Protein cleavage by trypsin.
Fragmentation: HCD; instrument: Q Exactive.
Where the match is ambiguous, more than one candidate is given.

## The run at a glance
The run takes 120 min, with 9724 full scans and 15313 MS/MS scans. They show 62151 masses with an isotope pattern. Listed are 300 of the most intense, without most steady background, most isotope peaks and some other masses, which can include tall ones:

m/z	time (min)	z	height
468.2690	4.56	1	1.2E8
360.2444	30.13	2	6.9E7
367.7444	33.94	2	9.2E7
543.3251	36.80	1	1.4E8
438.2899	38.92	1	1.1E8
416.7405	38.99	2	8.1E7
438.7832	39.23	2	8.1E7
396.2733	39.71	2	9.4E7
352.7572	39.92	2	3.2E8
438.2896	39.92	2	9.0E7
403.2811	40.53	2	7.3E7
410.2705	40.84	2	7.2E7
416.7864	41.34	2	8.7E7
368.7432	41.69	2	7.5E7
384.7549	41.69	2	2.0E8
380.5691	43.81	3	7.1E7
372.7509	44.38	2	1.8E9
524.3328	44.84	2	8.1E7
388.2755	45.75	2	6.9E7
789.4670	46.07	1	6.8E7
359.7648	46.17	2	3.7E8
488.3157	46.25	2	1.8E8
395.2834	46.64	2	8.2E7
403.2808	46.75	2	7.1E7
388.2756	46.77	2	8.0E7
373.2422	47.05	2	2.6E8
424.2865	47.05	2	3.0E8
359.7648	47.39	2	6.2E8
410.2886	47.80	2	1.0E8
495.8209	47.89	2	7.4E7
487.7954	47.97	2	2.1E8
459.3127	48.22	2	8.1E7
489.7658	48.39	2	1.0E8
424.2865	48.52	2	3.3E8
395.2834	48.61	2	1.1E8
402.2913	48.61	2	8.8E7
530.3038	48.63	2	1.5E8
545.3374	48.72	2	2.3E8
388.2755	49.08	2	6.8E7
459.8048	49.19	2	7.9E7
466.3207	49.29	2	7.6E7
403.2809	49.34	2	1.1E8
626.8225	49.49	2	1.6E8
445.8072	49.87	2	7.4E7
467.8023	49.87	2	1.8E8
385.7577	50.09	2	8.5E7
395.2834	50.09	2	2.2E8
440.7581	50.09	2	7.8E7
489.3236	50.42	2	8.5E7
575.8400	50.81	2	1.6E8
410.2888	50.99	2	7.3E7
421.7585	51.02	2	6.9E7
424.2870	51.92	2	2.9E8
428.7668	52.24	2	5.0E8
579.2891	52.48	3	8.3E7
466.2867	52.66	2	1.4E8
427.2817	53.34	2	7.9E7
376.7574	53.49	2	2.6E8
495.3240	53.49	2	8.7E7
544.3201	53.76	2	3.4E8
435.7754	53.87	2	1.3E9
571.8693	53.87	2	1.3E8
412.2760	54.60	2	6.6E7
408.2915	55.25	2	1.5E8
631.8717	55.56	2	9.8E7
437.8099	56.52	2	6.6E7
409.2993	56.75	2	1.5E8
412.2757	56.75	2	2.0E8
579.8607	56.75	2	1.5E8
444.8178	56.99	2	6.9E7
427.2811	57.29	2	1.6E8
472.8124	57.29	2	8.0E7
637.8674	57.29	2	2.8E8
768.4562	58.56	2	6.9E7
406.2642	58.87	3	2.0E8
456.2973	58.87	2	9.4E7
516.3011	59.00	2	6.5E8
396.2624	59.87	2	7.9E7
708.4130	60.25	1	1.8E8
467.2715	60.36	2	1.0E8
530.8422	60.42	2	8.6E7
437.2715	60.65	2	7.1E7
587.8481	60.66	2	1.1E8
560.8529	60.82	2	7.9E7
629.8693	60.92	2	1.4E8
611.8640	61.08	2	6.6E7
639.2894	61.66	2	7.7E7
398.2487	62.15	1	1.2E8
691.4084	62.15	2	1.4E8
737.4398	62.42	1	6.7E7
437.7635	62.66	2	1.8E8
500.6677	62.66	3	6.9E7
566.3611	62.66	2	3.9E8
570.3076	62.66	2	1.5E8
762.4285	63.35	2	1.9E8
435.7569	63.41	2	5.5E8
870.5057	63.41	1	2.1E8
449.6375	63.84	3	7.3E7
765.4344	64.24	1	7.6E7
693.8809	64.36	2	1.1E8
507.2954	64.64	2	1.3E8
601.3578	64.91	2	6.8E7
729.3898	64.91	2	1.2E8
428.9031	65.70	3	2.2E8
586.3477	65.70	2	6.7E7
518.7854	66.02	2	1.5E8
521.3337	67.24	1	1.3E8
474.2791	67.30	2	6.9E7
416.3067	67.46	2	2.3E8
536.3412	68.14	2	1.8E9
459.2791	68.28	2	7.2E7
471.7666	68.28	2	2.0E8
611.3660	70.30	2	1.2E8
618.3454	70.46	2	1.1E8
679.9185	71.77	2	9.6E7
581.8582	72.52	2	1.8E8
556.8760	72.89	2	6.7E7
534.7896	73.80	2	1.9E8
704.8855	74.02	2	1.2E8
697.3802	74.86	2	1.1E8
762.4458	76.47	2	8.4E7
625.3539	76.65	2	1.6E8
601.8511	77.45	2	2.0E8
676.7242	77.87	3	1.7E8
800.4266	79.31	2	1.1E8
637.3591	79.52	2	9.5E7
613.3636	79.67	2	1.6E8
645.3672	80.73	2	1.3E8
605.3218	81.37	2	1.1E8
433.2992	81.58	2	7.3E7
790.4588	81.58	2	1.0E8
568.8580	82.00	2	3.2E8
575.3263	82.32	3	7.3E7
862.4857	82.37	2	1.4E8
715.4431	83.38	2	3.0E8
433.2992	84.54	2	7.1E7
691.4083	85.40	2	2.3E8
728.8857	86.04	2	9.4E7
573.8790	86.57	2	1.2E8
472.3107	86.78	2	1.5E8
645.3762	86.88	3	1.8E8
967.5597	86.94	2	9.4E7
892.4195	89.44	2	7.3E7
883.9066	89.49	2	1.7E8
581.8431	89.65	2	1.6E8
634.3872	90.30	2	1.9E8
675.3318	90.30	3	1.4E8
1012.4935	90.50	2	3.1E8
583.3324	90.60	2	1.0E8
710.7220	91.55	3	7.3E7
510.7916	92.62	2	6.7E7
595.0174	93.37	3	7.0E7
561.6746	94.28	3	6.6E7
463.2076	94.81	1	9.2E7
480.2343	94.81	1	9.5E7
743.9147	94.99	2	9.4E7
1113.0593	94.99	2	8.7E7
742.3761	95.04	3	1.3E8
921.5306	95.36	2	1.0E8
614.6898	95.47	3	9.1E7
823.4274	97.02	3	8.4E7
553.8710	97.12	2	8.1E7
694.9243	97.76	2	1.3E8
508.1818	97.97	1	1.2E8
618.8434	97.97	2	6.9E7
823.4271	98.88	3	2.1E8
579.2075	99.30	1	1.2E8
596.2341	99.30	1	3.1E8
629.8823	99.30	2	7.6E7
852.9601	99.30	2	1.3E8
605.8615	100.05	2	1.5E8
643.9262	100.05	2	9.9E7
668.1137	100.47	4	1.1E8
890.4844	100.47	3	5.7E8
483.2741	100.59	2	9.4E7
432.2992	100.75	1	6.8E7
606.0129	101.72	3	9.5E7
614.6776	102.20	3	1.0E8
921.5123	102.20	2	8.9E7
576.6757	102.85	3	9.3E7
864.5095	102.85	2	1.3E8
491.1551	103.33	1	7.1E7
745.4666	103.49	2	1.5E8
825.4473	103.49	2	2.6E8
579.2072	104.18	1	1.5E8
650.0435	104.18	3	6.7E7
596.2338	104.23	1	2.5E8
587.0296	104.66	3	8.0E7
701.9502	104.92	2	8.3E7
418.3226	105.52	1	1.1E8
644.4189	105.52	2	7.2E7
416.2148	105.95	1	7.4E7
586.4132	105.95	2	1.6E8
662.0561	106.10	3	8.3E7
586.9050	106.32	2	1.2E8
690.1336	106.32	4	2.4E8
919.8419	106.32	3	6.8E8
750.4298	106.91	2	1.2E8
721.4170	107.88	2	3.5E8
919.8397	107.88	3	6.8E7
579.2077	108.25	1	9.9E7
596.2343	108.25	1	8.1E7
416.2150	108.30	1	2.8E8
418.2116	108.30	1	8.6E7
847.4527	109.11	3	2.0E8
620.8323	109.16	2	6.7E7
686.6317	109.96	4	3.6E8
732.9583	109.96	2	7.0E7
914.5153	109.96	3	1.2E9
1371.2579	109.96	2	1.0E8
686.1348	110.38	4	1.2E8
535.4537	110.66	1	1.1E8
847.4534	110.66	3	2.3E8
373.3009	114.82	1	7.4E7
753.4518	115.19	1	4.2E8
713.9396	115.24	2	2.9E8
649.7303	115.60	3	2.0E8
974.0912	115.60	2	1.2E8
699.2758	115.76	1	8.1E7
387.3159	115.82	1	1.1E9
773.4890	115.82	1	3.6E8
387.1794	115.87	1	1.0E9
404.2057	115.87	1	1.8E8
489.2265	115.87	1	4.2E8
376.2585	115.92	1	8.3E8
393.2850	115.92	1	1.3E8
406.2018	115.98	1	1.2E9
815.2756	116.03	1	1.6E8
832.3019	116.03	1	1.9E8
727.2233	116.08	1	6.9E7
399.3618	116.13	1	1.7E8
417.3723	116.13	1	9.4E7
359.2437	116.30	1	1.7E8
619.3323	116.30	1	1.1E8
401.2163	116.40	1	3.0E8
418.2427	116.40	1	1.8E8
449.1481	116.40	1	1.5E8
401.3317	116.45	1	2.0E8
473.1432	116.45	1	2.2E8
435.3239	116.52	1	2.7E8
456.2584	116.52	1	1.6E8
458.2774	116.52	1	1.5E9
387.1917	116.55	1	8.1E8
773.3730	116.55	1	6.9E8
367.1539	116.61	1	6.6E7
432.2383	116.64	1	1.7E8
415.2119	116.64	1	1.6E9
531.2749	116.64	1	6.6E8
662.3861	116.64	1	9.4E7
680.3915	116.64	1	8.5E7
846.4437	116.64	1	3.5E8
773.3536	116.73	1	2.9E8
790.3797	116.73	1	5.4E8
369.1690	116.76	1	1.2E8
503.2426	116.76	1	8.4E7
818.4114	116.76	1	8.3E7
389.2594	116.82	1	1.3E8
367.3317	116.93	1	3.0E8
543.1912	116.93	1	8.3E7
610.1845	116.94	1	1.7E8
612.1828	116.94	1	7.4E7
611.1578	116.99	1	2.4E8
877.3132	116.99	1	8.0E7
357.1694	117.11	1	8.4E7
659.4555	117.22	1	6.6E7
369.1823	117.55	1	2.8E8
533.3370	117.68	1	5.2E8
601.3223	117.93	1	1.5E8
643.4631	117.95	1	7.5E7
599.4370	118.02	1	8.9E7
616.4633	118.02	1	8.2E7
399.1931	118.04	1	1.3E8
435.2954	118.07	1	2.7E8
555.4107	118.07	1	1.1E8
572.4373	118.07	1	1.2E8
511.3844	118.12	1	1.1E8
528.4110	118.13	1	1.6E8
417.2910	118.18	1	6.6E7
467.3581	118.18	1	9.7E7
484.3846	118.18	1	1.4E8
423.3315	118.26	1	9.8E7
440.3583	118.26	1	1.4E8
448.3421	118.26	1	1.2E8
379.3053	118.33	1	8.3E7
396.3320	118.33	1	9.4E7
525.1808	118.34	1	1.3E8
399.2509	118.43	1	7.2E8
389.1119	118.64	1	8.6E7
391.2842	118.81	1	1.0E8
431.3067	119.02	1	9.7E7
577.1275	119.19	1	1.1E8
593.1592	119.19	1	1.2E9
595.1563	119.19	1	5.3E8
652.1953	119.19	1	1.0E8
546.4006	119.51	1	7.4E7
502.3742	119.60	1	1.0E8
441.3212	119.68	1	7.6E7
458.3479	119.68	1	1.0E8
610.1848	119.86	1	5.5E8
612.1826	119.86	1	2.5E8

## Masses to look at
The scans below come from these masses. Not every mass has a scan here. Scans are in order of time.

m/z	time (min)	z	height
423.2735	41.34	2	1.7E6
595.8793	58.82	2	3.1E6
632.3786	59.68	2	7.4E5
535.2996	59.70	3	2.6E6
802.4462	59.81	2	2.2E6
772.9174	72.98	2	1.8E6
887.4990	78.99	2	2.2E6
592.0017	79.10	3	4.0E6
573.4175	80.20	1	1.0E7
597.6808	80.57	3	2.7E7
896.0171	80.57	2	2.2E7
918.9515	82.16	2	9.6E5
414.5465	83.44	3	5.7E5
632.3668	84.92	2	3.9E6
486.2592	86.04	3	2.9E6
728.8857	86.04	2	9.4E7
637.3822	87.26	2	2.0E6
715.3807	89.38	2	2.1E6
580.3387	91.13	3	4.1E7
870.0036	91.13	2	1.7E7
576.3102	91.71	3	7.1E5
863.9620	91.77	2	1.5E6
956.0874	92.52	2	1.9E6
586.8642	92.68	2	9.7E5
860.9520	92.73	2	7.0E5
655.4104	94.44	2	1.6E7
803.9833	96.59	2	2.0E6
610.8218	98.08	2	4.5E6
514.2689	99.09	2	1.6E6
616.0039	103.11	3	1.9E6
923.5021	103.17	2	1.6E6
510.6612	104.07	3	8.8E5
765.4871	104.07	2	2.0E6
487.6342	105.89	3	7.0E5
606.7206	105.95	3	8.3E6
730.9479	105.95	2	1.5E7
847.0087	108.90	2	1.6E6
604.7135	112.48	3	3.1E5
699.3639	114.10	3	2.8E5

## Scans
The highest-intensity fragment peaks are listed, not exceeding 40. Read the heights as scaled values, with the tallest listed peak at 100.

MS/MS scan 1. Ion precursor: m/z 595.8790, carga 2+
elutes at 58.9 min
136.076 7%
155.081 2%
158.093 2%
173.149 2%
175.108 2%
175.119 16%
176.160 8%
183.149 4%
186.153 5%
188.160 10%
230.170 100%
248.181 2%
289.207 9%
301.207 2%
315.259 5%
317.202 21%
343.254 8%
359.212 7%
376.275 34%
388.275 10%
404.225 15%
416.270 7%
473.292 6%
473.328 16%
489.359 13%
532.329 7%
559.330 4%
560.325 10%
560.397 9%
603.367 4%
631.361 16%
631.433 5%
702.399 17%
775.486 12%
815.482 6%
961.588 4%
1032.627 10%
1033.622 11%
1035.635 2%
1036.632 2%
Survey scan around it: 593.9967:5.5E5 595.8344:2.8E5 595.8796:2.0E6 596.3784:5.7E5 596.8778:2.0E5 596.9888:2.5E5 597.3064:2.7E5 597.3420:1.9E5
Top hit: (+229.16)-SVGSAALK(+229.16)
How sure: 99%
Assigned peaks:
230.17,tag ion
289.21,a1
317.20,b1
376.28,y1
388.28,a2
416.27,b2
473.29,b3
489.36,y2
532.33,a4
560.33,b4
560.40,y3
603.37,a5
631.36,b5
631.43,y4
702.40,b6
775.49,y6
815.48,b7

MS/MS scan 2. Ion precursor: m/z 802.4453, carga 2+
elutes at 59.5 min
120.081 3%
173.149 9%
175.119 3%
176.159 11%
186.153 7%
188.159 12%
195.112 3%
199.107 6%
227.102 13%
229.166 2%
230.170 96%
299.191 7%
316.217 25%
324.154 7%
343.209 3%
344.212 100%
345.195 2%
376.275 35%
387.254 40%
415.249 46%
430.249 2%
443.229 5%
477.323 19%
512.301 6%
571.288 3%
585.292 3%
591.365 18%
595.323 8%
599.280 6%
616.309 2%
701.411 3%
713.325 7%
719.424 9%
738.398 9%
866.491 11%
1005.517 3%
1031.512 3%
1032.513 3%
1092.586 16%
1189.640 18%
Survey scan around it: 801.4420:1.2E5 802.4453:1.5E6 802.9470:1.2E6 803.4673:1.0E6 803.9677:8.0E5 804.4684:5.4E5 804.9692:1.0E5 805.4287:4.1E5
Top hit: (+229.16)-NAPPEFQNTK(+229.16)
How sure: 99%
Assigned peaks:
120.08,immonium F
195.11,int. PP
199.11,int. PE-28
227.10,int. PE
230.17,tag ion
316.22,a1
324.15,int. PPE
344.21,b1
376.28,y1
387.25,a2
415.25,b2
477.32,y2
512.30,b3
591.37,y3
595.32,y8^2
599.28,int. PPEFQ
701.41,y4-18
713.33,int. PPEFQN
719.42,y4
738.40,b5
866.49,y5
1092.59,y7
1189.64,y8

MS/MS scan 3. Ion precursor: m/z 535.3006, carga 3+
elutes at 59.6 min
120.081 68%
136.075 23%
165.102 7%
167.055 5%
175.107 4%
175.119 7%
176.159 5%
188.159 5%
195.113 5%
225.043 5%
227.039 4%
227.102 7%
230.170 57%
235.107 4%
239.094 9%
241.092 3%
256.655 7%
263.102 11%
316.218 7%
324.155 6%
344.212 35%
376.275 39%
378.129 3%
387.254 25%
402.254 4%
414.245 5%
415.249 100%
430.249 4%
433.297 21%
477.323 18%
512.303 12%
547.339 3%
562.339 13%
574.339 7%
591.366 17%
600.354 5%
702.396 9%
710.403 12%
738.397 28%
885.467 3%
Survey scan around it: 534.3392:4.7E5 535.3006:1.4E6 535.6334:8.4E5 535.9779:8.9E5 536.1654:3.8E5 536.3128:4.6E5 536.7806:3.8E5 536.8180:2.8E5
Same neutral mass as scan 2, in a different charge state and at about the same time. Shared peaks include that scan's b1, b2, b3, b5, y1, y2 and y3.
Top hit: (+229.16)-NAPPEFQNTK(+229.16)
How sure: 99%
Assigned peaks:
120.08,immonium F
195.11,int. PP
227.10,int. PE
230.17,tag ion
316.22,a1
324.16,int. PPE
344.21,b1
376.28,y1
387.25,a2
415.25,b2
477.32,y2
512.30,b3
574.34,y3-17
591.37,y3
702.40,y4-17
710.40,a5
738.40,b5
885.47,b6

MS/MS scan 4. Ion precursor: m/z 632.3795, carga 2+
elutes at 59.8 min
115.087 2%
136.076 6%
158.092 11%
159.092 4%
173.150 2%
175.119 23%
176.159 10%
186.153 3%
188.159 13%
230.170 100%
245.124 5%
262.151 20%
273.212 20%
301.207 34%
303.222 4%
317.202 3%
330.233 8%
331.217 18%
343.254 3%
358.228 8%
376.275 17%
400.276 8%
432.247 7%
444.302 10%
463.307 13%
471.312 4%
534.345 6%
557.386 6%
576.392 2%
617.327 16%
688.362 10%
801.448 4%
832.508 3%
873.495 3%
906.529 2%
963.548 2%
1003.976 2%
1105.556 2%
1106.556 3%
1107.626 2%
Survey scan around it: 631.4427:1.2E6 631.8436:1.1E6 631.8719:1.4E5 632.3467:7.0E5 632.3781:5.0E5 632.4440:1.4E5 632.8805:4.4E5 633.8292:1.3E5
Top hit: (+229.16)-AMGQAISK(+229.16)
How sure: 90%
Assigned peaks:
230.17,tag ion
273.21,a1
301.21,b1
376.28,y1
432.25,b2
463.31,y2
576.39,y3
617.33,b4
688.36,b5
801.45,b6
832.51,y6
963.55,y7

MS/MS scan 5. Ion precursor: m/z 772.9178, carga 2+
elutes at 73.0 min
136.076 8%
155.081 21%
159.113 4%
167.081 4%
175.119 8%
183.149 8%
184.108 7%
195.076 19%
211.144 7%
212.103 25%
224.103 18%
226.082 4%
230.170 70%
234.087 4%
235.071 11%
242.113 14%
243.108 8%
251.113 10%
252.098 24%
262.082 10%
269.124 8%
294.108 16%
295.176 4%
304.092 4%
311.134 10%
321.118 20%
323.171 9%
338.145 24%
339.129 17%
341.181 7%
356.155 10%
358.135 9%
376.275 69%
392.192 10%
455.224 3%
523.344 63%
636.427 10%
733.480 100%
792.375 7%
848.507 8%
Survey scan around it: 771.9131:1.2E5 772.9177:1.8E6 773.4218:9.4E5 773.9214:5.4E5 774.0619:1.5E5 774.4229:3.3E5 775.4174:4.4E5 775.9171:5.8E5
Top hit: NPGSVNQDPIFK(+229.16)
How sure: 99%
Assigned peaks:
155.08,int. PG
183.15,int. PI-28
184.11,a2
195.08,b2-17
211.14,int. PI
212.10,b2
224.10,int. PGS-18
230.17,tag ion
242.11,int. PGS
243.11,int. NQ
251.11,b3-18
252.10,b3-17
269.12,b3
338.15,b4-18
339.13,b4-17
341.18,int. PGSV
356.16,b4
358.14,int. NQD
376.28,y1
455.22,b5
523.34,y2
636.43,y3
733.48,y4
848.51,y5

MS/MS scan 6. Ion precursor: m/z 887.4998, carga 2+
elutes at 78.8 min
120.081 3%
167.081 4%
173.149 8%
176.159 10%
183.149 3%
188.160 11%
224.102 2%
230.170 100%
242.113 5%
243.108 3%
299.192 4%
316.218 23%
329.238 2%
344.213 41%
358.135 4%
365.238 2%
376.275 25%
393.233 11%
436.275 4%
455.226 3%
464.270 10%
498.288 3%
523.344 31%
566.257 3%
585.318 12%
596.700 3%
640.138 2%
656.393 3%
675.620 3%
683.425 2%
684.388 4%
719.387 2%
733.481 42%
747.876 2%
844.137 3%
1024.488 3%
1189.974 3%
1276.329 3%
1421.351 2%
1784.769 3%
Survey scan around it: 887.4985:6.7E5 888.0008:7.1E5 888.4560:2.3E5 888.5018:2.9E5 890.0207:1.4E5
Compared with scan 5, the neutral mass is about 229.16 Da heavier. Recurring here: scan 5's y1, y2 and y4. Shifted by that mass: scan 5's b3 to 498.29, b4 to 585.32, b5 to 684.39.
Top hit: (+229.16)-NPGSVNQDPIFK(+229.16)
How sure: 99%
Assigned peaks:
120.08,immonium F
224.10,int. PGS-18
230.17,tag ion
242.11,int. PGS
243.11,int. NQ
316.22,a1
344.21,b1
358.14,int. NQD
376.28,y1
455.23,int. PGSVN
498.29,b3
523.34,y2
585.32,b4
656.39,a5
684.39,b5
733.48,y4
1024.49,b8-17

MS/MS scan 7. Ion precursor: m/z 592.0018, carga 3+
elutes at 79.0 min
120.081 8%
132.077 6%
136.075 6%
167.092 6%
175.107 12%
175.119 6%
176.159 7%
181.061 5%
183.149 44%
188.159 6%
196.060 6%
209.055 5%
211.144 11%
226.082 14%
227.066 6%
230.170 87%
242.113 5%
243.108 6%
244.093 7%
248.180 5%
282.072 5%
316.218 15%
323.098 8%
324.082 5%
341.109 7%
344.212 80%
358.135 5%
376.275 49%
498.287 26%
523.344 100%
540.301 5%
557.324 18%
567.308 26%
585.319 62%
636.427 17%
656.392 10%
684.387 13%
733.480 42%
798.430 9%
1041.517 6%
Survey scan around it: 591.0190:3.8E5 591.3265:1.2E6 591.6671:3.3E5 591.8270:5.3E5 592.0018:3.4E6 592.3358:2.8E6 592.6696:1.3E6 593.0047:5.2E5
Same neutral mass as scan 6, in a different charge state and at about the same time. The peaks in common include that scan's b1, b3, b4, b5, y1, y2 and y4.
Top hit: (+229.16)-NPGSVNQDPIFK(+229.16)
How sure: 99%
Assigned peaks:
120.08,immonium F
183.15,int. PI-28
211.14,int. PI
230.17,tag ion
242.11,int. PGS
243.11,int. NQ
244.09,int. QD
316.22,a1
344.21,b1
358.14,int. NQD
376.28,y1
498.29,b3
523.34,y2
557.32,a4
567.31,b4-18
585.32,b4
636.43,y3
656.39,a5
684.39,b5
733.48,y4
798.43,b6
1041.52,b8

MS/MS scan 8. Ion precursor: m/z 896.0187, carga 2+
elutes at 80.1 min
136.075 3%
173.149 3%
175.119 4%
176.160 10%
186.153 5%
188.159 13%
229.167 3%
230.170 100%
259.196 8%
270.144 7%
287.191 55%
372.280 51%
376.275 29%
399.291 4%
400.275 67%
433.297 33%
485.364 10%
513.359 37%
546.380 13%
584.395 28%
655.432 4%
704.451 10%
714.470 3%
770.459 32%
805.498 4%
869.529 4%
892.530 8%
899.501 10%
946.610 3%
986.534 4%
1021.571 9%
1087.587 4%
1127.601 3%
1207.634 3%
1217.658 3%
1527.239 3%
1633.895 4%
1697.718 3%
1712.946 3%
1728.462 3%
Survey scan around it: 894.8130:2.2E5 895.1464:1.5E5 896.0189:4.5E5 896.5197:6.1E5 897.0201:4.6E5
Top hit: (+229.16)-GILAADESTGTIGK(+229.16)
How sure: 99%
Assigned peaks:
230.17,tag ion
259.20,a1
287.19,b1
372.28,a2
376.28,y1
400.28,b2
433.30,y2
485.36,a3
513.36,b3
546.38,y3
584.40,b4
655.43,b5
704.45,y5
770.46,b6
805.50,y6
892.53,y7
899.50,b7
986.53,b8
1021.57,y8
1087.59,b9
1207.63,y10

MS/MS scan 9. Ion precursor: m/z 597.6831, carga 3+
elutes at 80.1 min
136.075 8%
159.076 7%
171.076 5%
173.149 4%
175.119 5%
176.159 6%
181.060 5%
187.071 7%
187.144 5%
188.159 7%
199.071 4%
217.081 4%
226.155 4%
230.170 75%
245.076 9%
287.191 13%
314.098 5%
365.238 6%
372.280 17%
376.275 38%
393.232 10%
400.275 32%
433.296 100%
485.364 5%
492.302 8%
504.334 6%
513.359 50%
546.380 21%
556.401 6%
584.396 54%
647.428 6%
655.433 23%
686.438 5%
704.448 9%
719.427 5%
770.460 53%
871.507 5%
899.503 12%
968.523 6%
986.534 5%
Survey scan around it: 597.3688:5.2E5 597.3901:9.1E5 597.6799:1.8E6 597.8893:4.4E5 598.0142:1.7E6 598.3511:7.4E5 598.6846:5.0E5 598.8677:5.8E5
Same neutral mass as scan 8, at another charge and at about the same time. Shared peaks include that scan's b5, b6, b7, b8, y1, y2, y3 and y5.
Top hit: (+229.16)-GILAADESTGTIGK(+229.16)
How sure: 99%
Assigned peaks:
159.08,int. TG
187.07,int. AD
199.07,int. ES-18
217.08,int. ES
230.17,tag ion
245.08,int. DE
287.19,b1
372.28,a2
376.28,y1
400.28,b2
433.30,y2
485.36,a3
513.36,b3
546.38,y3
556.40,a4
584.40,b4
647.43,y4
655.43,b5
686.44,y5-18
704.45,y5
770.46,b6
871.51,a7
899.50,b7
968.52,b8-18
986.53,b8

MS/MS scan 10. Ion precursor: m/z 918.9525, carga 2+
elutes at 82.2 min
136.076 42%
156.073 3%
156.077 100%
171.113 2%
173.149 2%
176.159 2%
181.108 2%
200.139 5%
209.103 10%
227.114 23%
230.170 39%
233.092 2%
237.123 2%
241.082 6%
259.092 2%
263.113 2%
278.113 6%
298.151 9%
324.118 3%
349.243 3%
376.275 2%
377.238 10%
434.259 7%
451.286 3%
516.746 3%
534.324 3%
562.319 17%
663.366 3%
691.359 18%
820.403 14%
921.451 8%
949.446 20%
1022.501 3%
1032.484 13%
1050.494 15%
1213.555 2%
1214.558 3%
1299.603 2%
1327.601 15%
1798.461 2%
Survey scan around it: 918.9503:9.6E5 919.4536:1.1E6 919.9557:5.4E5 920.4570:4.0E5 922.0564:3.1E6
Top hit: (+229.16)-FGQEEETYNIVAAH
How sure: 99%
Assigned peaks:
136.08,immonium Y
156.08,y1
171.11,int. VA
209.10,y2-18
227.11,y2
230.17,tag ion
241.08,int. EE-18
259.09,int. EE
278.11,int. YN
298.15,y3
349.24,a1
377.24,b1
434.26,b2
534.32,a3
562.32,b3
663.37,a4
691.36,b4
820.40,b5
921.45,a6
949.45,b6
1022.50,a7
1032.48,b7-18
1050.49,b7
1213.56,b8
1214.56,b8 iso1
1299.60,a9
1327.60,b9

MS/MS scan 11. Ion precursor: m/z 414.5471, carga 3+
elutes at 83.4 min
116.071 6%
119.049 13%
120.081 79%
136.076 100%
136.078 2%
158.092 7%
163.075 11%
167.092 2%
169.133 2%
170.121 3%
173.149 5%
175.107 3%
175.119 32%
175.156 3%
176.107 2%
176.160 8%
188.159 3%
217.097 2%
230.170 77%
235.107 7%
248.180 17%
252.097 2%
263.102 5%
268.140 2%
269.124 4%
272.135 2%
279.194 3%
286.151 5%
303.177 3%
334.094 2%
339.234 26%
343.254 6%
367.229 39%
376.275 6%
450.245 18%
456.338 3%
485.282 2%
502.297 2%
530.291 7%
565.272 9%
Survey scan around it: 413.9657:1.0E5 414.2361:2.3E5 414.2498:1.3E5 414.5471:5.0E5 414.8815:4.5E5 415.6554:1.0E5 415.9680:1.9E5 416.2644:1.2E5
Top hit: (+229.16)-HYFDFQR
How sure: 90%
Assigned peaks:
120.08,immonium F
136.08,immonium Y
158.09,y1-17
175.12,y1
230.17,tag ion
235.11,int. FD-28
263.10,int. FD
286.15,y2-17
303.18,y2
339.23,a1
367.23,b1
450.25,y3
502.30,a2
530.29,b2
565.27,y4

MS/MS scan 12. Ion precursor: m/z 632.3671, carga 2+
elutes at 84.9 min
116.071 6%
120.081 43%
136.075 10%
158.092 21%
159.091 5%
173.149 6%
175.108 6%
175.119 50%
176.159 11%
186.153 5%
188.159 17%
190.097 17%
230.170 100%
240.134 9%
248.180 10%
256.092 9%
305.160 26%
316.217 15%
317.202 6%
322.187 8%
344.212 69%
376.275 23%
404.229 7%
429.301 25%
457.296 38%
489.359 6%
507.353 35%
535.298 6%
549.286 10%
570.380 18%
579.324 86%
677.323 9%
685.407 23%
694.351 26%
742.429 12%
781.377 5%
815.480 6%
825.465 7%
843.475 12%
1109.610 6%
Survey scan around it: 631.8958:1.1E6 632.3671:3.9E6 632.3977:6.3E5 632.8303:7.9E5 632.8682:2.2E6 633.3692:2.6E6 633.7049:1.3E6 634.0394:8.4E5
Top hit: (+229.16)-NILDGTVFR
How sure: 99%
Assigned peaks:
120.08,immonium F
158.09,y1-17
175.12,y1
230.17,tag ion
305.16,y2-17
316.22,a1
322.19,y2
344.21,b1
429.30,a2
457.30,b2
570.38,b3
579.32,y5
677.32,y6-17
685.41,b4
694.35,y6
742.43,b5
815.48,a6
825.47,b6-18
843.48,b6

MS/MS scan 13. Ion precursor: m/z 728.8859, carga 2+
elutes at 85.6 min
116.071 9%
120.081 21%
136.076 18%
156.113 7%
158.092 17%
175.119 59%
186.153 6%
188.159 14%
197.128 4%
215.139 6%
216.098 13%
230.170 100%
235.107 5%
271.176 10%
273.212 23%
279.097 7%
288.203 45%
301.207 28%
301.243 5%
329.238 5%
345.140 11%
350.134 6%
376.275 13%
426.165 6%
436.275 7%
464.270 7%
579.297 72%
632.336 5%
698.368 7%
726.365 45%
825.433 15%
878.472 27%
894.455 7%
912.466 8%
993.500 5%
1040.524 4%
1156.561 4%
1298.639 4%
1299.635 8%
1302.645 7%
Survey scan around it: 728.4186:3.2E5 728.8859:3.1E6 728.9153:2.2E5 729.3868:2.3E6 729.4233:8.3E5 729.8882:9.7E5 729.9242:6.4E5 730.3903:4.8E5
Top hit: (+229.16)-AYDFVSQEIR
How sure: 99%
Assigned peaks:
120.08,immonium F
136.08,immonium Y
158.09,y1-17
175.12,y1
216.10,int. SQ
230.17,tag ion
271.18,y2-17
273.21,a1
279.10,int. YD
288.20,y2
301.21,b1
345.14,int. SQE
426.17,int. YDF
436.28,a2
464.27,b2
579.30,b3
632.34,y5
698.37,a4
726.37,b4
825.43,b5
878.47,y7
894.46,b6-18
912.47,b6
993.50,y8
1040.52,b7
1156.56,y9

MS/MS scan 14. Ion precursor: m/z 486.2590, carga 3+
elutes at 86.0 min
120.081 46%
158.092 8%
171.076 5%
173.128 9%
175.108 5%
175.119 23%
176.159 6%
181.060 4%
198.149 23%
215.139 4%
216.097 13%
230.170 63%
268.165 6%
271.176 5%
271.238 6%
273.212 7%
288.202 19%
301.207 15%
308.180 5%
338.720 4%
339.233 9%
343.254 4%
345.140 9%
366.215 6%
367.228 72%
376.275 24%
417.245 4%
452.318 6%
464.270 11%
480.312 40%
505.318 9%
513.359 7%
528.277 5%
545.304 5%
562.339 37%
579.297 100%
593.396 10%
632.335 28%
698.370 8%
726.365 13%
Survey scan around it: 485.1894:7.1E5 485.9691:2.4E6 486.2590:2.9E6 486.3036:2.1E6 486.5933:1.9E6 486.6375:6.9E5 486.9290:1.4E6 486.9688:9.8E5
The same neutral mass as scan 13, in a different charge state and at about the same time. The peaks in common include scan 13's b1, b2, b3, b4, y1, y2 and y5.
Top hit: (+229.16)-AYDFVSQEIR
How sure: 99%
Assigned peaks:
120.08,immonium F
158.09,y1-17
175.12,y1
216.10,int. SQ
230.17,tag ion
271.18,y2-17
273.21,a1
288.20,y2
301.21,b1
345.14,int. SQE
417.25,y3
464.27,b2
528.28,y4-17
545.30,y4
579.30,b3
632.34,y5
698.37,a4
726.37,b4

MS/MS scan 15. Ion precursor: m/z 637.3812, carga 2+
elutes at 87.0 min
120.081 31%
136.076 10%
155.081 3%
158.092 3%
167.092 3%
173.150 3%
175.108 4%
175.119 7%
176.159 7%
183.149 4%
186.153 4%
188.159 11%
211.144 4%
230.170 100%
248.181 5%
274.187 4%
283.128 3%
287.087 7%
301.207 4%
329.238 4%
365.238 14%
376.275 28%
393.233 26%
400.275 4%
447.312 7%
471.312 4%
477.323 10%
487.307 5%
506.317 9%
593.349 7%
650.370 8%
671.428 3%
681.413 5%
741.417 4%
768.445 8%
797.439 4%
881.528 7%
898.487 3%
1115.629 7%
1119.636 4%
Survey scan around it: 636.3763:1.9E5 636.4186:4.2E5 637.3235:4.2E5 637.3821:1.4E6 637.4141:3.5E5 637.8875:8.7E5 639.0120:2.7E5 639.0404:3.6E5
Top hit: (+229.16)-YLSGFTK(+229.16)
How sure: 99%
Assigned peaks:
120.08,immonium F
136.08,immonium Y
230.17,tag ion
365.24,a1
376.28,y1
393.23,b1
477.32,y2
506.32,b2
593.35,b3
650.37,b4
681.41,y4
768.45,y5
797.44,b5
881.53,y6
898.49,b6

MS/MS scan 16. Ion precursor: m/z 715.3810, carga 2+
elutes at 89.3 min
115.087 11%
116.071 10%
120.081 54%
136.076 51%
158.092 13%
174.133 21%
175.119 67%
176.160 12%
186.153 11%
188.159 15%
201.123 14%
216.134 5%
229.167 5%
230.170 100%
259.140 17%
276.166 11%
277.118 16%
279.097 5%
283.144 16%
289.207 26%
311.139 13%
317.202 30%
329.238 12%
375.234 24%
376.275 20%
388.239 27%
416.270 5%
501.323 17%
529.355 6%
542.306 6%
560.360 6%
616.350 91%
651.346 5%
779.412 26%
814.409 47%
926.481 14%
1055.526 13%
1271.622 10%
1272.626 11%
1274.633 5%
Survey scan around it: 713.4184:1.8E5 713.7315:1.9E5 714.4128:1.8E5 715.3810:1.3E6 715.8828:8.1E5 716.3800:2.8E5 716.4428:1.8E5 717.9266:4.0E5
Top hit: (+229.16)-SAIDYFEVTR
How sure: 99%
Assigned peaks:
120.08,immonium F
136.08,immonium Y
158.09,y1-17
175.12,y1
201.12,int. VT
230.17,tag ion
259.14,y2-17
276.17,y2
277.12,int. FE
279.10,int. DY
283.14,int. YF-28
289.21,a1
311.14,int. YF
317.20,b1
375.23,y3
388.24,b2
501.32,b3
616.35,b4
651.35,y5
779.41,b5
814.41,y6
926.48,b6
1055.53,b7

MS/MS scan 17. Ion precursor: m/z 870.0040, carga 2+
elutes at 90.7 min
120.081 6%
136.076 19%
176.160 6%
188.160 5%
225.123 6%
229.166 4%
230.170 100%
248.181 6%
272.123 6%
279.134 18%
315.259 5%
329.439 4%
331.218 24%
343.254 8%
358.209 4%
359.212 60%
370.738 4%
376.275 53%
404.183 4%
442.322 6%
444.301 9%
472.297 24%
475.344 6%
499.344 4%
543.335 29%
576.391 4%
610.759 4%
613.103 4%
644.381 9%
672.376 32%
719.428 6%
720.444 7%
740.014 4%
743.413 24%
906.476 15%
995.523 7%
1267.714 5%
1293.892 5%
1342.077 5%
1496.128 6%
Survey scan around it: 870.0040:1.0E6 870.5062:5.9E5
Top hit: (+229.16)-EIAEAYLGSSIK(+229.16)
How sure: 99%
Assigned peaks:
136.08,immonium Y
230.17,tag ion
272.12,int. AEA
331.22,a1
359.21,b1
376.28,y1
444.30,a2
472.30,b2
543.34,b3
576.39,y3
644.38,a4
672.38,b4
720.44,y5
743.41,b5
906.48,b6
1267.71,y10

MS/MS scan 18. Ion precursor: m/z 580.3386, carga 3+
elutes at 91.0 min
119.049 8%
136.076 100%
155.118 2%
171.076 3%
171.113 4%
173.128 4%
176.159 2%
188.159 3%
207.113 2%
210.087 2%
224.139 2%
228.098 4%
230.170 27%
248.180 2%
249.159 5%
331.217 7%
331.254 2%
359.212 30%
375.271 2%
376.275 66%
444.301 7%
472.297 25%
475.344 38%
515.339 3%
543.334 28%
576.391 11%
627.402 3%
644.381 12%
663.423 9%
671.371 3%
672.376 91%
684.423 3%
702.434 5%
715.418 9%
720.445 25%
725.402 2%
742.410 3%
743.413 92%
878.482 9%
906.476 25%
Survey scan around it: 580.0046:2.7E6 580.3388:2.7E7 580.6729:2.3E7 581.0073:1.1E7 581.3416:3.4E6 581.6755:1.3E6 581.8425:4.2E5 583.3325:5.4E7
Same neutral mass as scan 17, in a different charge state and at about the same time. Shared peaks include that scan's b2, b3, b4, b5, b6, y1, y3 and y5.
Top hit: (+229.16)-EIAEAYLGSSIK(+229.16)
How sure: 99%
Assigned peaks:
136.08,immonium Y
171.11,int. LG
230.17,tag ion
331.22,a1
359.21,b1
376.28,y1
444.30,a2
472.30,b2
515.34,a3
543.33,b3
576.39,y3
644.38,a4
663.42,y4
672.38,b4
702.43,y5-18
715.42,a5
720.45,y5
725.40,b5-18
743.41,b5
878.48,a6
906.48,b6

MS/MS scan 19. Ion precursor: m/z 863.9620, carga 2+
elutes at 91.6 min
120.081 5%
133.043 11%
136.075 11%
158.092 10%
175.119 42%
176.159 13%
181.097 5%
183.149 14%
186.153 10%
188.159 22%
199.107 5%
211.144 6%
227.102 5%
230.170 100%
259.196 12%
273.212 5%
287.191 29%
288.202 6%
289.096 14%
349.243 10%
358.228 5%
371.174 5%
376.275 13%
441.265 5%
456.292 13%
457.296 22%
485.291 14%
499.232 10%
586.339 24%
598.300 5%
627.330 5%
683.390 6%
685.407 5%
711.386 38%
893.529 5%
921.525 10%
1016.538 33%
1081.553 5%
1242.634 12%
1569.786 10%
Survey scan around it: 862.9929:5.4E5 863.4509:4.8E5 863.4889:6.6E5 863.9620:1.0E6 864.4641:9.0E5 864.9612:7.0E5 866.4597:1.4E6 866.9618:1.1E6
Top hit: (+229.16)-GPTPEPLC(+57.02)QVMLR
How sure: 99%
Assigned peaks:
133.04,immonium C(cam)
158.09,y1-17
175.12,y1
181.10,int. PT-18
183.15,int. PL-28
199.11,int. PT
211.14,int. PL
227.10,int. PE
230.17,tag ion
259.20,a1
287.19,b1
288.20,y2
289.10,int. C(+57.02)Q
371.17,int. PLC(+57.02)
457.30,a3
485.29,b3
499.23,int. PLC(+57.02)Q
598.30,int. PLC(+57.02)QV
683.39,a5
711.39,b5
893.53,a7
921.53,b7
1016.54,y8
1081.55,b8
1242.63,y10

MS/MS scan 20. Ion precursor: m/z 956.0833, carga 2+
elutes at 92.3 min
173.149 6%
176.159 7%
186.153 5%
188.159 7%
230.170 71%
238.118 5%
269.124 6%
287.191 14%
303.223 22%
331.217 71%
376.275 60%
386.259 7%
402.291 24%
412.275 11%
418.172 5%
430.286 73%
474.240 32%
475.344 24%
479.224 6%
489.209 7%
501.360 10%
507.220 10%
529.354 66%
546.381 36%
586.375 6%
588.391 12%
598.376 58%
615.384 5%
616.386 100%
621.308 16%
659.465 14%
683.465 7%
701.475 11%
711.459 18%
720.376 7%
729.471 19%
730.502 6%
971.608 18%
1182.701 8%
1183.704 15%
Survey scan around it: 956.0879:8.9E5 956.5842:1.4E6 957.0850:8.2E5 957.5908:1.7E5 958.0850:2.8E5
Top hit: (+229.16)-TVVSIPNGPSALAVK(+229.16)
How sure: 99%
Assigned peaks:
230.17,tag ion
269.12,int. PNG
303.22,a1
331.22,b1
376.28,y1
402.29,a2
412.28,b2-18
430.29,b2
475.34,y2
501.36,a3
529.35,b3
546.38,y3
588.39,a4
598.38,b4-18
616.39,b4
659.47,y4
701.48,a5
711.46,b5-18
729.47,b5
730.50,y5
971.61,y8
1182.70,y10

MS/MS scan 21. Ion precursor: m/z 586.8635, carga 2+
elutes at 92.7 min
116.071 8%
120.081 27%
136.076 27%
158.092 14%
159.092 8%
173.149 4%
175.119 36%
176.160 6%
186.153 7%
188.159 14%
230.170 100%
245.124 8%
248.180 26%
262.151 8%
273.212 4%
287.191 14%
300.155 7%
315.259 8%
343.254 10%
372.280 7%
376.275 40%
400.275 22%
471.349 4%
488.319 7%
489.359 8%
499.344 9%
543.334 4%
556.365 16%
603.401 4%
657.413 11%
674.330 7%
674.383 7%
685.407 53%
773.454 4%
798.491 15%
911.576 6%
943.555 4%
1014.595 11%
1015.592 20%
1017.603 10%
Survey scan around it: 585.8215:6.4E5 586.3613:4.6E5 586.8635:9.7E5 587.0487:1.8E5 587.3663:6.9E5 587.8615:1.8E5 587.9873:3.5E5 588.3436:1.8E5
Top hit: (+229.16)-GLVGEIISR
How sure: 99%
Assigned peaks:
158.09,y1-17
175.12,y1
230.17,tag ion
245.12,y2-17
262.15,y2
287.19,b1
300.16,int. GEI
372.28,a2
400.28,b2
471.35,a3
488.32,y4
499.34,b3
556.37,b4
657.41,a5
674.38,y6
685.41,b5
773.45,y7
798.49,b6
911.58,b7

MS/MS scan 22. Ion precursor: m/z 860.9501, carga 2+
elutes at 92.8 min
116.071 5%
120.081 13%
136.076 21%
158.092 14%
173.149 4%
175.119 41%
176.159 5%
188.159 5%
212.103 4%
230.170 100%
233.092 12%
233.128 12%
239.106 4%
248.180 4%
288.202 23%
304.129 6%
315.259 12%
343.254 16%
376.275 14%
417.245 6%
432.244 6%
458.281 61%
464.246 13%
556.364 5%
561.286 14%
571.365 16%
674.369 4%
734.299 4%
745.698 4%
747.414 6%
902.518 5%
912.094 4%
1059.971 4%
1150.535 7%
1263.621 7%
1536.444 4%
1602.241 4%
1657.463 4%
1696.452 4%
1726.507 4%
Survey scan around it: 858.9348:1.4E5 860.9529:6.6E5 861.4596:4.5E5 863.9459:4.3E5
Top hit: (+229.16)-IDIPYAASEDELR
How sure: 99%
Assigned peaks:
136.08,immonium Y
158.09,y1-17
175.12,y1
230.17,tag ion
288.20,y2
315.26,a1
343.25,b1
417.25,y3
458.28,b2
571.37,b3
902.52,b6
1150.54,y10
1263.62,y11

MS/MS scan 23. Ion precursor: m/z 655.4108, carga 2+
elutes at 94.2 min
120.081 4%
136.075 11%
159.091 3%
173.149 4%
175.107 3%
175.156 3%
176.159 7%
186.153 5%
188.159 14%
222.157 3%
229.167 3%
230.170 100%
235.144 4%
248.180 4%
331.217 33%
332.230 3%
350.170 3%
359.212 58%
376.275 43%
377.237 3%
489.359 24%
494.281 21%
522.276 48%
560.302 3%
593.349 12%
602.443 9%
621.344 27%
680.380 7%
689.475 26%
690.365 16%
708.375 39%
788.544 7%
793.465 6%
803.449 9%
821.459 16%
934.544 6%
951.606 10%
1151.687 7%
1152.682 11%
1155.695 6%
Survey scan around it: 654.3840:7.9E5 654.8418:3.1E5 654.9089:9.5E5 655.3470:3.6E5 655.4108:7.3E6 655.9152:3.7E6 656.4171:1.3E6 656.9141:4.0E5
Top hit: (+229.16)-EYVSLLK(+229.16)
How sure: 99%
Assigned peaks:
136.08,immonium Y
230.17,tag ion
331.22,a1
350.17,int. YVS
359.21,b1
376.28,y1
489.36,y2
494.28,a2
522.28,b2
593.35,a3
602.44,y3
621.34,b3
680.38,a4
689.48,y4
690.37,b4-18
708.38,b4
788.54,y5
793.47,a5
803.45,b5-18
821.46,b5
934.54,b6
951.61,y6

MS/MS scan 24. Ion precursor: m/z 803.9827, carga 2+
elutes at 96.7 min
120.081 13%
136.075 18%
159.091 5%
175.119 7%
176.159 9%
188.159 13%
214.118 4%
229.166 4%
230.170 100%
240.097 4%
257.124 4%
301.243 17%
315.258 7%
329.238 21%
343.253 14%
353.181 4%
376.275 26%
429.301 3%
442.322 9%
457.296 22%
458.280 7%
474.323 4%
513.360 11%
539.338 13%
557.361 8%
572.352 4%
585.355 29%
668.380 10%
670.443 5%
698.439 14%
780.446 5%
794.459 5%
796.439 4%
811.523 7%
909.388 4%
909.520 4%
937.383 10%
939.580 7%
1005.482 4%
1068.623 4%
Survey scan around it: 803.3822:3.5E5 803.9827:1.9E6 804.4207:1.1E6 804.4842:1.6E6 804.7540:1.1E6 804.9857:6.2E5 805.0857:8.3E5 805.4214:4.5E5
Top hit: (+229.16)-VQQILQEYK(+229.16)
How sure: 99%
Assigned peaks:
136.08,immonium Y
230.17,tag ion
257.12,int. QQ
301.24,a1
329.24,b1
376.28,y1
429.30,a2
457.30,b2
539.34,y2
557.36,a3
585.36,b3
668.38,y3
670.44,a4
698.44,b4
796.44,y4
811.52,b5
909.52,y5
939.58,b6
1068.62,b7

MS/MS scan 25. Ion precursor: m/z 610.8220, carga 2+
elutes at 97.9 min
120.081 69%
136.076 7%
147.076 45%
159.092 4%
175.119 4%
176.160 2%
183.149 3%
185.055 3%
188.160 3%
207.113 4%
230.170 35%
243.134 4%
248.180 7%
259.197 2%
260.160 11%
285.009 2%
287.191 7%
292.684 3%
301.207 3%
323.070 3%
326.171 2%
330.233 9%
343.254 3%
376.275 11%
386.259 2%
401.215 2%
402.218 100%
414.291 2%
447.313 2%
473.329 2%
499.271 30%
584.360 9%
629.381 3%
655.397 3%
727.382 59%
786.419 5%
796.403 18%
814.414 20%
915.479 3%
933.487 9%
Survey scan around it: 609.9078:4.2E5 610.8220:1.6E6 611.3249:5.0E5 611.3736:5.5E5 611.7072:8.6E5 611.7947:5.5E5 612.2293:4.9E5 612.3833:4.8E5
Top hit: (+229.16)-GDPLDSFLQ
How sure: 99%
Assigned peaks:
120.08,immonium F
147.08,y1
230.17,tag ion
243.13,y2-17
259.20,a1
260.16,y2
287.19,b1
326.17,int. DPL
402.22,b2
499.27,b3
727.38,b5
786.42,a6
796.40,b6-18
814.41,b6

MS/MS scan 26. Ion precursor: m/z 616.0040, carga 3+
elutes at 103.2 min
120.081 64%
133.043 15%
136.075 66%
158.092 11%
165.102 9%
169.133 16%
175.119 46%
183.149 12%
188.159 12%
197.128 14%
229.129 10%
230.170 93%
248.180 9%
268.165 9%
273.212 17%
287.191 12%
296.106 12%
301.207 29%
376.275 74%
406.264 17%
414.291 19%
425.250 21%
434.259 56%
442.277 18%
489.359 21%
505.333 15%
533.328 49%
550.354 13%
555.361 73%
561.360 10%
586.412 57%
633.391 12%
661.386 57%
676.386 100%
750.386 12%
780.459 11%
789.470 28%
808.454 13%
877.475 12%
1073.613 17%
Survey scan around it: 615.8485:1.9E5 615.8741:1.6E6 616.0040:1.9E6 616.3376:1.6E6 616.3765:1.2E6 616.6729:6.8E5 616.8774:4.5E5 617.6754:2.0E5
Top hit: (+229.16)-GFVQFC(+57.02)YEPIK(+229.16)
How sure: 99%
Assigned peaks:
120.08,immonium F
133.04,immonium C(cam)
136.08,immonium Y
230.17,tag ion
287.19,b1
376.28,y1
406.26,a2
434.26,b2
489.36,y2
505.33,a3
533.33,b3
586.41,y3
633.39,a4
661.39,b4
780.46,a5
808.45,b5

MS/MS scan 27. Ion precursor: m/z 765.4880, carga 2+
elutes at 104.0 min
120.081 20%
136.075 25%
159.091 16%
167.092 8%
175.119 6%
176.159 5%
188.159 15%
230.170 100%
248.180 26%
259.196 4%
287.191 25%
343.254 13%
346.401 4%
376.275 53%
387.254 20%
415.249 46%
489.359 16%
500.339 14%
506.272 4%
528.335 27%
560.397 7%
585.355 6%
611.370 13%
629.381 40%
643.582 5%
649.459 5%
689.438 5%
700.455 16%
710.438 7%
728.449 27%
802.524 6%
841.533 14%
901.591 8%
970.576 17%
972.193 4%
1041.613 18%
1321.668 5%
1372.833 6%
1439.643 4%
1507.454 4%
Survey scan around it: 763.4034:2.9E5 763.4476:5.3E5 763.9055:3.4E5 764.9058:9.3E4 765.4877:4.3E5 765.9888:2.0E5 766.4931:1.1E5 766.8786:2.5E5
Top hit: (+229.16)-GQITVLEALK(+229.16)
How sure: 99%
Assigned peaks:
230.17,tag ion
259.20,a1
287.19,b1
376.28,y1
387.25,a2
415.25,b2
489.36,y2
500.34,a3
528.34,b3
560.40,y3
611.37,b4-18
629.38,b4
689.44,y4
700.46,a5
710.44,b5-18
728.45,b5
802.52,y5
841.53,b6
901.59,y6
970.58,b7
1041.61,b8

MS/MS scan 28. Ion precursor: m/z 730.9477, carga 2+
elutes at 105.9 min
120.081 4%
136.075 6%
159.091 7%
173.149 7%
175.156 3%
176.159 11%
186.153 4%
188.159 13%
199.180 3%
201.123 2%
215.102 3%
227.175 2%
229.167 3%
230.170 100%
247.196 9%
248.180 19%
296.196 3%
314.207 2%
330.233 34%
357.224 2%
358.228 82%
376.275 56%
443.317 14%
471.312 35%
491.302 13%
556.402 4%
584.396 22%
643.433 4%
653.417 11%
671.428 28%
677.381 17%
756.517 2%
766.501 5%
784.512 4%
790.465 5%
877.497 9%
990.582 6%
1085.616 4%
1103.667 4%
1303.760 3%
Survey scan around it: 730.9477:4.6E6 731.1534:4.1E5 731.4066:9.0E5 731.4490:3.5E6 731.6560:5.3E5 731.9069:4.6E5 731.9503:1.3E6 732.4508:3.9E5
Top hit: (+229.16)-QILSIWDK(+229.16)
How sure: 99%
Assigned peaks:
159.09,immonium W
199.18,int. IL-28
201.12,int. LS
227.18,int. IL
230.17,tag ion
296.20,int. ILS-18
314.21,int. ILS
330.23,a1
358.23,b1
376.28,y1
443.32,a2
471.31,b2
491.30,y2
556.40,a3
584.40,b3
643.43,a4
653.42,b4-18
671.43,b4
677.38,y3
756.52,a5
766.50,b5-18
784.51,b5
790.47,y4
877.50,y5
990.58,y6
1085.62,b7
1103.67,y7

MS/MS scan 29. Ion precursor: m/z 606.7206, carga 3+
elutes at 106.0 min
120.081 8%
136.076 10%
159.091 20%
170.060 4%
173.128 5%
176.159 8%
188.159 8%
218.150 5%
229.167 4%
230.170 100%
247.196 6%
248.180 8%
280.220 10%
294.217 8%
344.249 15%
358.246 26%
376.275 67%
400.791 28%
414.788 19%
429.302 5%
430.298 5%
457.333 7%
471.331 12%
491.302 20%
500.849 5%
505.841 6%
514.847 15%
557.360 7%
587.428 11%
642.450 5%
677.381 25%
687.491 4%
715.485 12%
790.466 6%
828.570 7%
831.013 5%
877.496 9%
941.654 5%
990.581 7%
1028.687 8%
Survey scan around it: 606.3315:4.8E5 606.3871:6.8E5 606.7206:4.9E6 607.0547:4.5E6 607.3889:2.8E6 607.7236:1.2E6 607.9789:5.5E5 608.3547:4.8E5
Against scan 28, this peptide measures about 357.26 Da heavier. Recurring here: that scan's y1, y2, y3, y4, y5 and y6. Moved by the same mass: scan 28's b1 to 715.49 (b2 here), b2 to 828.57 (b3 here), b3 to 941.65 (b4 here), b4 to 1028.69 (b5 here).
Top hit: (+229.16)-K(+229.16)QILSIWDK(+229.16)
How sure: 99%
Assigned peaks:
159.09,immonium W
230.17,tag ion
294.22,b1^2
358.25,b2^2
376.28,y1
414.79,b3^2
471.33,b4^2
491.30,y2
505.84,b5-18^2
514.85,b5^2
587.43,b1
677.38,y3
687.49,a2
715.49,b2
790.47,y4
828.57,b3
877.50,y5
941.65,b4
990.58,y6
1028.69,b5

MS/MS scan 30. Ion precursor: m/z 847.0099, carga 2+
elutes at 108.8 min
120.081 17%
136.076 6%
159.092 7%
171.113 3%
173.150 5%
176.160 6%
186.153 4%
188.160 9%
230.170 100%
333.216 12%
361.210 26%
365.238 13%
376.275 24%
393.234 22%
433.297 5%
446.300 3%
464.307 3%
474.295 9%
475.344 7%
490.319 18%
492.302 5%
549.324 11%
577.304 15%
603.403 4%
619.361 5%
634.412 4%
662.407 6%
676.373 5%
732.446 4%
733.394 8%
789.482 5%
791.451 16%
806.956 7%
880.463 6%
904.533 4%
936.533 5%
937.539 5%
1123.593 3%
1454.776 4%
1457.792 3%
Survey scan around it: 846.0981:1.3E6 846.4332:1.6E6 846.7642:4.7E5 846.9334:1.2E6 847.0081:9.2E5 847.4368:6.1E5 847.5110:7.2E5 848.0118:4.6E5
Top hit: (+229.16)-YVGLELWQVK(+229.16)
How sure: 99%
Assigned peaks:
136.08,immonium Y
159.09,immonium W
230.17,tag ion
365.24,a1
376.28,y1
393.23,b1
464.31,a2
474.30,b2-18
475.34,y2
492.30,b2
549.32,b3
603.40,y3
634.41,a4
662.41,b4
789.48,y4
791.45,b5
904.53,b6

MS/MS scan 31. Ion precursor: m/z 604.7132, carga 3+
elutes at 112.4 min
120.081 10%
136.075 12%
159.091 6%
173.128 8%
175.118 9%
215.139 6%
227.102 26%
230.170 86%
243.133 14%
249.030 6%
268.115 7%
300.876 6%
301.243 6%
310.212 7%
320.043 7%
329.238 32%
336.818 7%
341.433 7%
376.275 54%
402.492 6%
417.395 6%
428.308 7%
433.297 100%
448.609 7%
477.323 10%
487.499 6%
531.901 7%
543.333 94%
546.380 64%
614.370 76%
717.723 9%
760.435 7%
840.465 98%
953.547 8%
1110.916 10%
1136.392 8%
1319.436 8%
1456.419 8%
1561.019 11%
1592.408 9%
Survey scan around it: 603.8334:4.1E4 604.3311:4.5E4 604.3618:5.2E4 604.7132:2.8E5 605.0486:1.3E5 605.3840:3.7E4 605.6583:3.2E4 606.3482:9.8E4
Top hit: (+229.16)-VVDAPEILTVLGK(+229.16)
How sure: 99%
Assigned peaks:
215.14,int. LT
227.10,int. PE
230.17,tag ion
243.13,int. EI
301.24,a1
329.24,b1
376.28,y1
428.31,b2
433.30,y2
543.33,b3
546.38,y3
614.37,b4
840.47,b6
953.55,b7

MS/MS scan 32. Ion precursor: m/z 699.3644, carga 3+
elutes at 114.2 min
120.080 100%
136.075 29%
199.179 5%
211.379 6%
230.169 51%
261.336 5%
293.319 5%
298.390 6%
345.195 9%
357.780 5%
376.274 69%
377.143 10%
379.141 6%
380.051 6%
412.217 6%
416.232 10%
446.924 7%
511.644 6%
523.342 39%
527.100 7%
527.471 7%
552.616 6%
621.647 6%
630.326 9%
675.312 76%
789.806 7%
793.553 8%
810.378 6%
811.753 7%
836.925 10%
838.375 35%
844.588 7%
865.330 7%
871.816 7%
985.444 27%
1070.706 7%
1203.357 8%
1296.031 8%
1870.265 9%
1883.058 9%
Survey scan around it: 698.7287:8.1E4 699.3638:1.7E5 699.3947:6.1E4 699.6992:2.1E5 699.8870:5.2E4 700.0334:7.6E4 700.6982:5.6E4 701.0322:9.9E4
Top hit: (+229.16)-DASGDYFVFNDIFK(+229.16)
How sure: 95%
Assigned peaks:
120.08,immonium F
136.08,immonium Y
230.17,tag ion
345.20,b1
376.27,y1
377.14,int. FND
416.23,b2
523.34,y2
675.31,b5
810.38,a6
838.38,b6
985.44,b7

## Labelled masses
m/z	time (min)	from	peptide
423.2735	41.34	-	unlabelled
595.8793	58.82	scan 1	(+229.16)-SVGSAALK(+229.16)
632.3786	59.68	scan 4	(+229.16)-AMGQAISK(+229.16)
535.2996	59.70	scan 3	(+229.16)-NAPPEFQNTK(+229.16)
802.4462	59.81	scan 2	(+229.16)-NAPPEFQNTK(+229.16)
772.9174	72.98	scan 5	NPGSVNQDPIFK(+229.16)
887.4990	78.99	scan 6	(+229.16)-NPGSVNQDPIFK(+229.16)
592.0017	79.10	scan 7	(+229.16)-NPGSVNQDPIFK(+229.16)
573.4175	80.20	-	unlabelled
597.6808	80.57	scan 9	(+229.16)-GILAADESTGTIGK(+229.16)
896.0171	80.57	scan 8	(+229.16)-GILAADESTGTIGK(+229.16)
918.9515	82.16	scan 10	(+229.16)-FGQEEETYNIVAAH
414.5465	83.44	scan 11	(+229.16)-HYFDFQR
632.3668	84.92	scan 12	(+229.16)-NILDGTVFR
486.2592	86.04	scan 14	(+229.16)-AYDFVSQEIR
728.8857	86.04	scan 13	(+229.16)-AYDFVSQEIR
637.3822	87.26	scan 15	(+229.16)-YLSGFTK(+229.16)
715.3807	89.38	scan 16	(+229.16)-SAIDYFEVTR
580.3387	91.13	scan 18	(+229.16)-EIAEAYLGSSIK(+229.16)
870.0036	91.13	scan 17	(+229.16)-EIAEAYLGSSIK(+229.16)
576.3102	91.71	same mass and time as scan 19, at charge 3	(+229.16)-GPTPEPLC(+57.02)QVMLR
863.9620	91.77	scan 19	(+229.16)-GPTPEPLC(+57.02)QVMLR
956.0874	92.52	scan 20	(+229.16)-TVVSIPNGPSALAVK(+229.16)
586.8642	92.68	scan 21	(+229.16)-GLVGEIISR
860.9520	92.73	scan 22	(+229.16)-IDIPYAASEDELR
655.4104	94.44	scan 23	(+229.16)-EYVSLLK(+229.16)
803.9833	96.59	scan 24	(+229.16)-VQQILQEYK(+229.16)
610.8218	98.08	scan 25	(+229.16)-GDPLDSFLQ
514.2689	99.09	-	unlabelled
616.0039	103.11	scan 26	(+229.16)-GFVQFC(+57.02)YEPIK(+229.16)
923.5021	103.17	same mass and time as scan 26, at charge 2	(+229.16)-GFVQFC(+57.02)YEPIK(+229.16)
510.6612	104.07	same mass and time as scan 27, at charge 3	(+229.16)-GQITVLEALK(+229.16)
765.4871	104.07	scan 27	(+229.16)-GQITVLEALK(+229.16)
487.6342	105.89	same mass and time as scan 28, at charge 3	(+229.16)-QILSIWDK(+229.16)
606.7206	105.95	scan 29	(+229.16)-K(+229.16)QILSIWDK(+229.16)
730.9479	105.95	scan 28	(+229.16)-QILSIWDK(+229.16)
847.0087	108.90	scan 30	(+229.16)-YVGLELWQVK(+229.16)
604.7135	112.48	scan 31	(+229.16)-VVDAPEILTVLGK(+229.16)
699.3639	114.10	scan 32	(+229.16)-DASGDYFVFNDIFK(+229.16)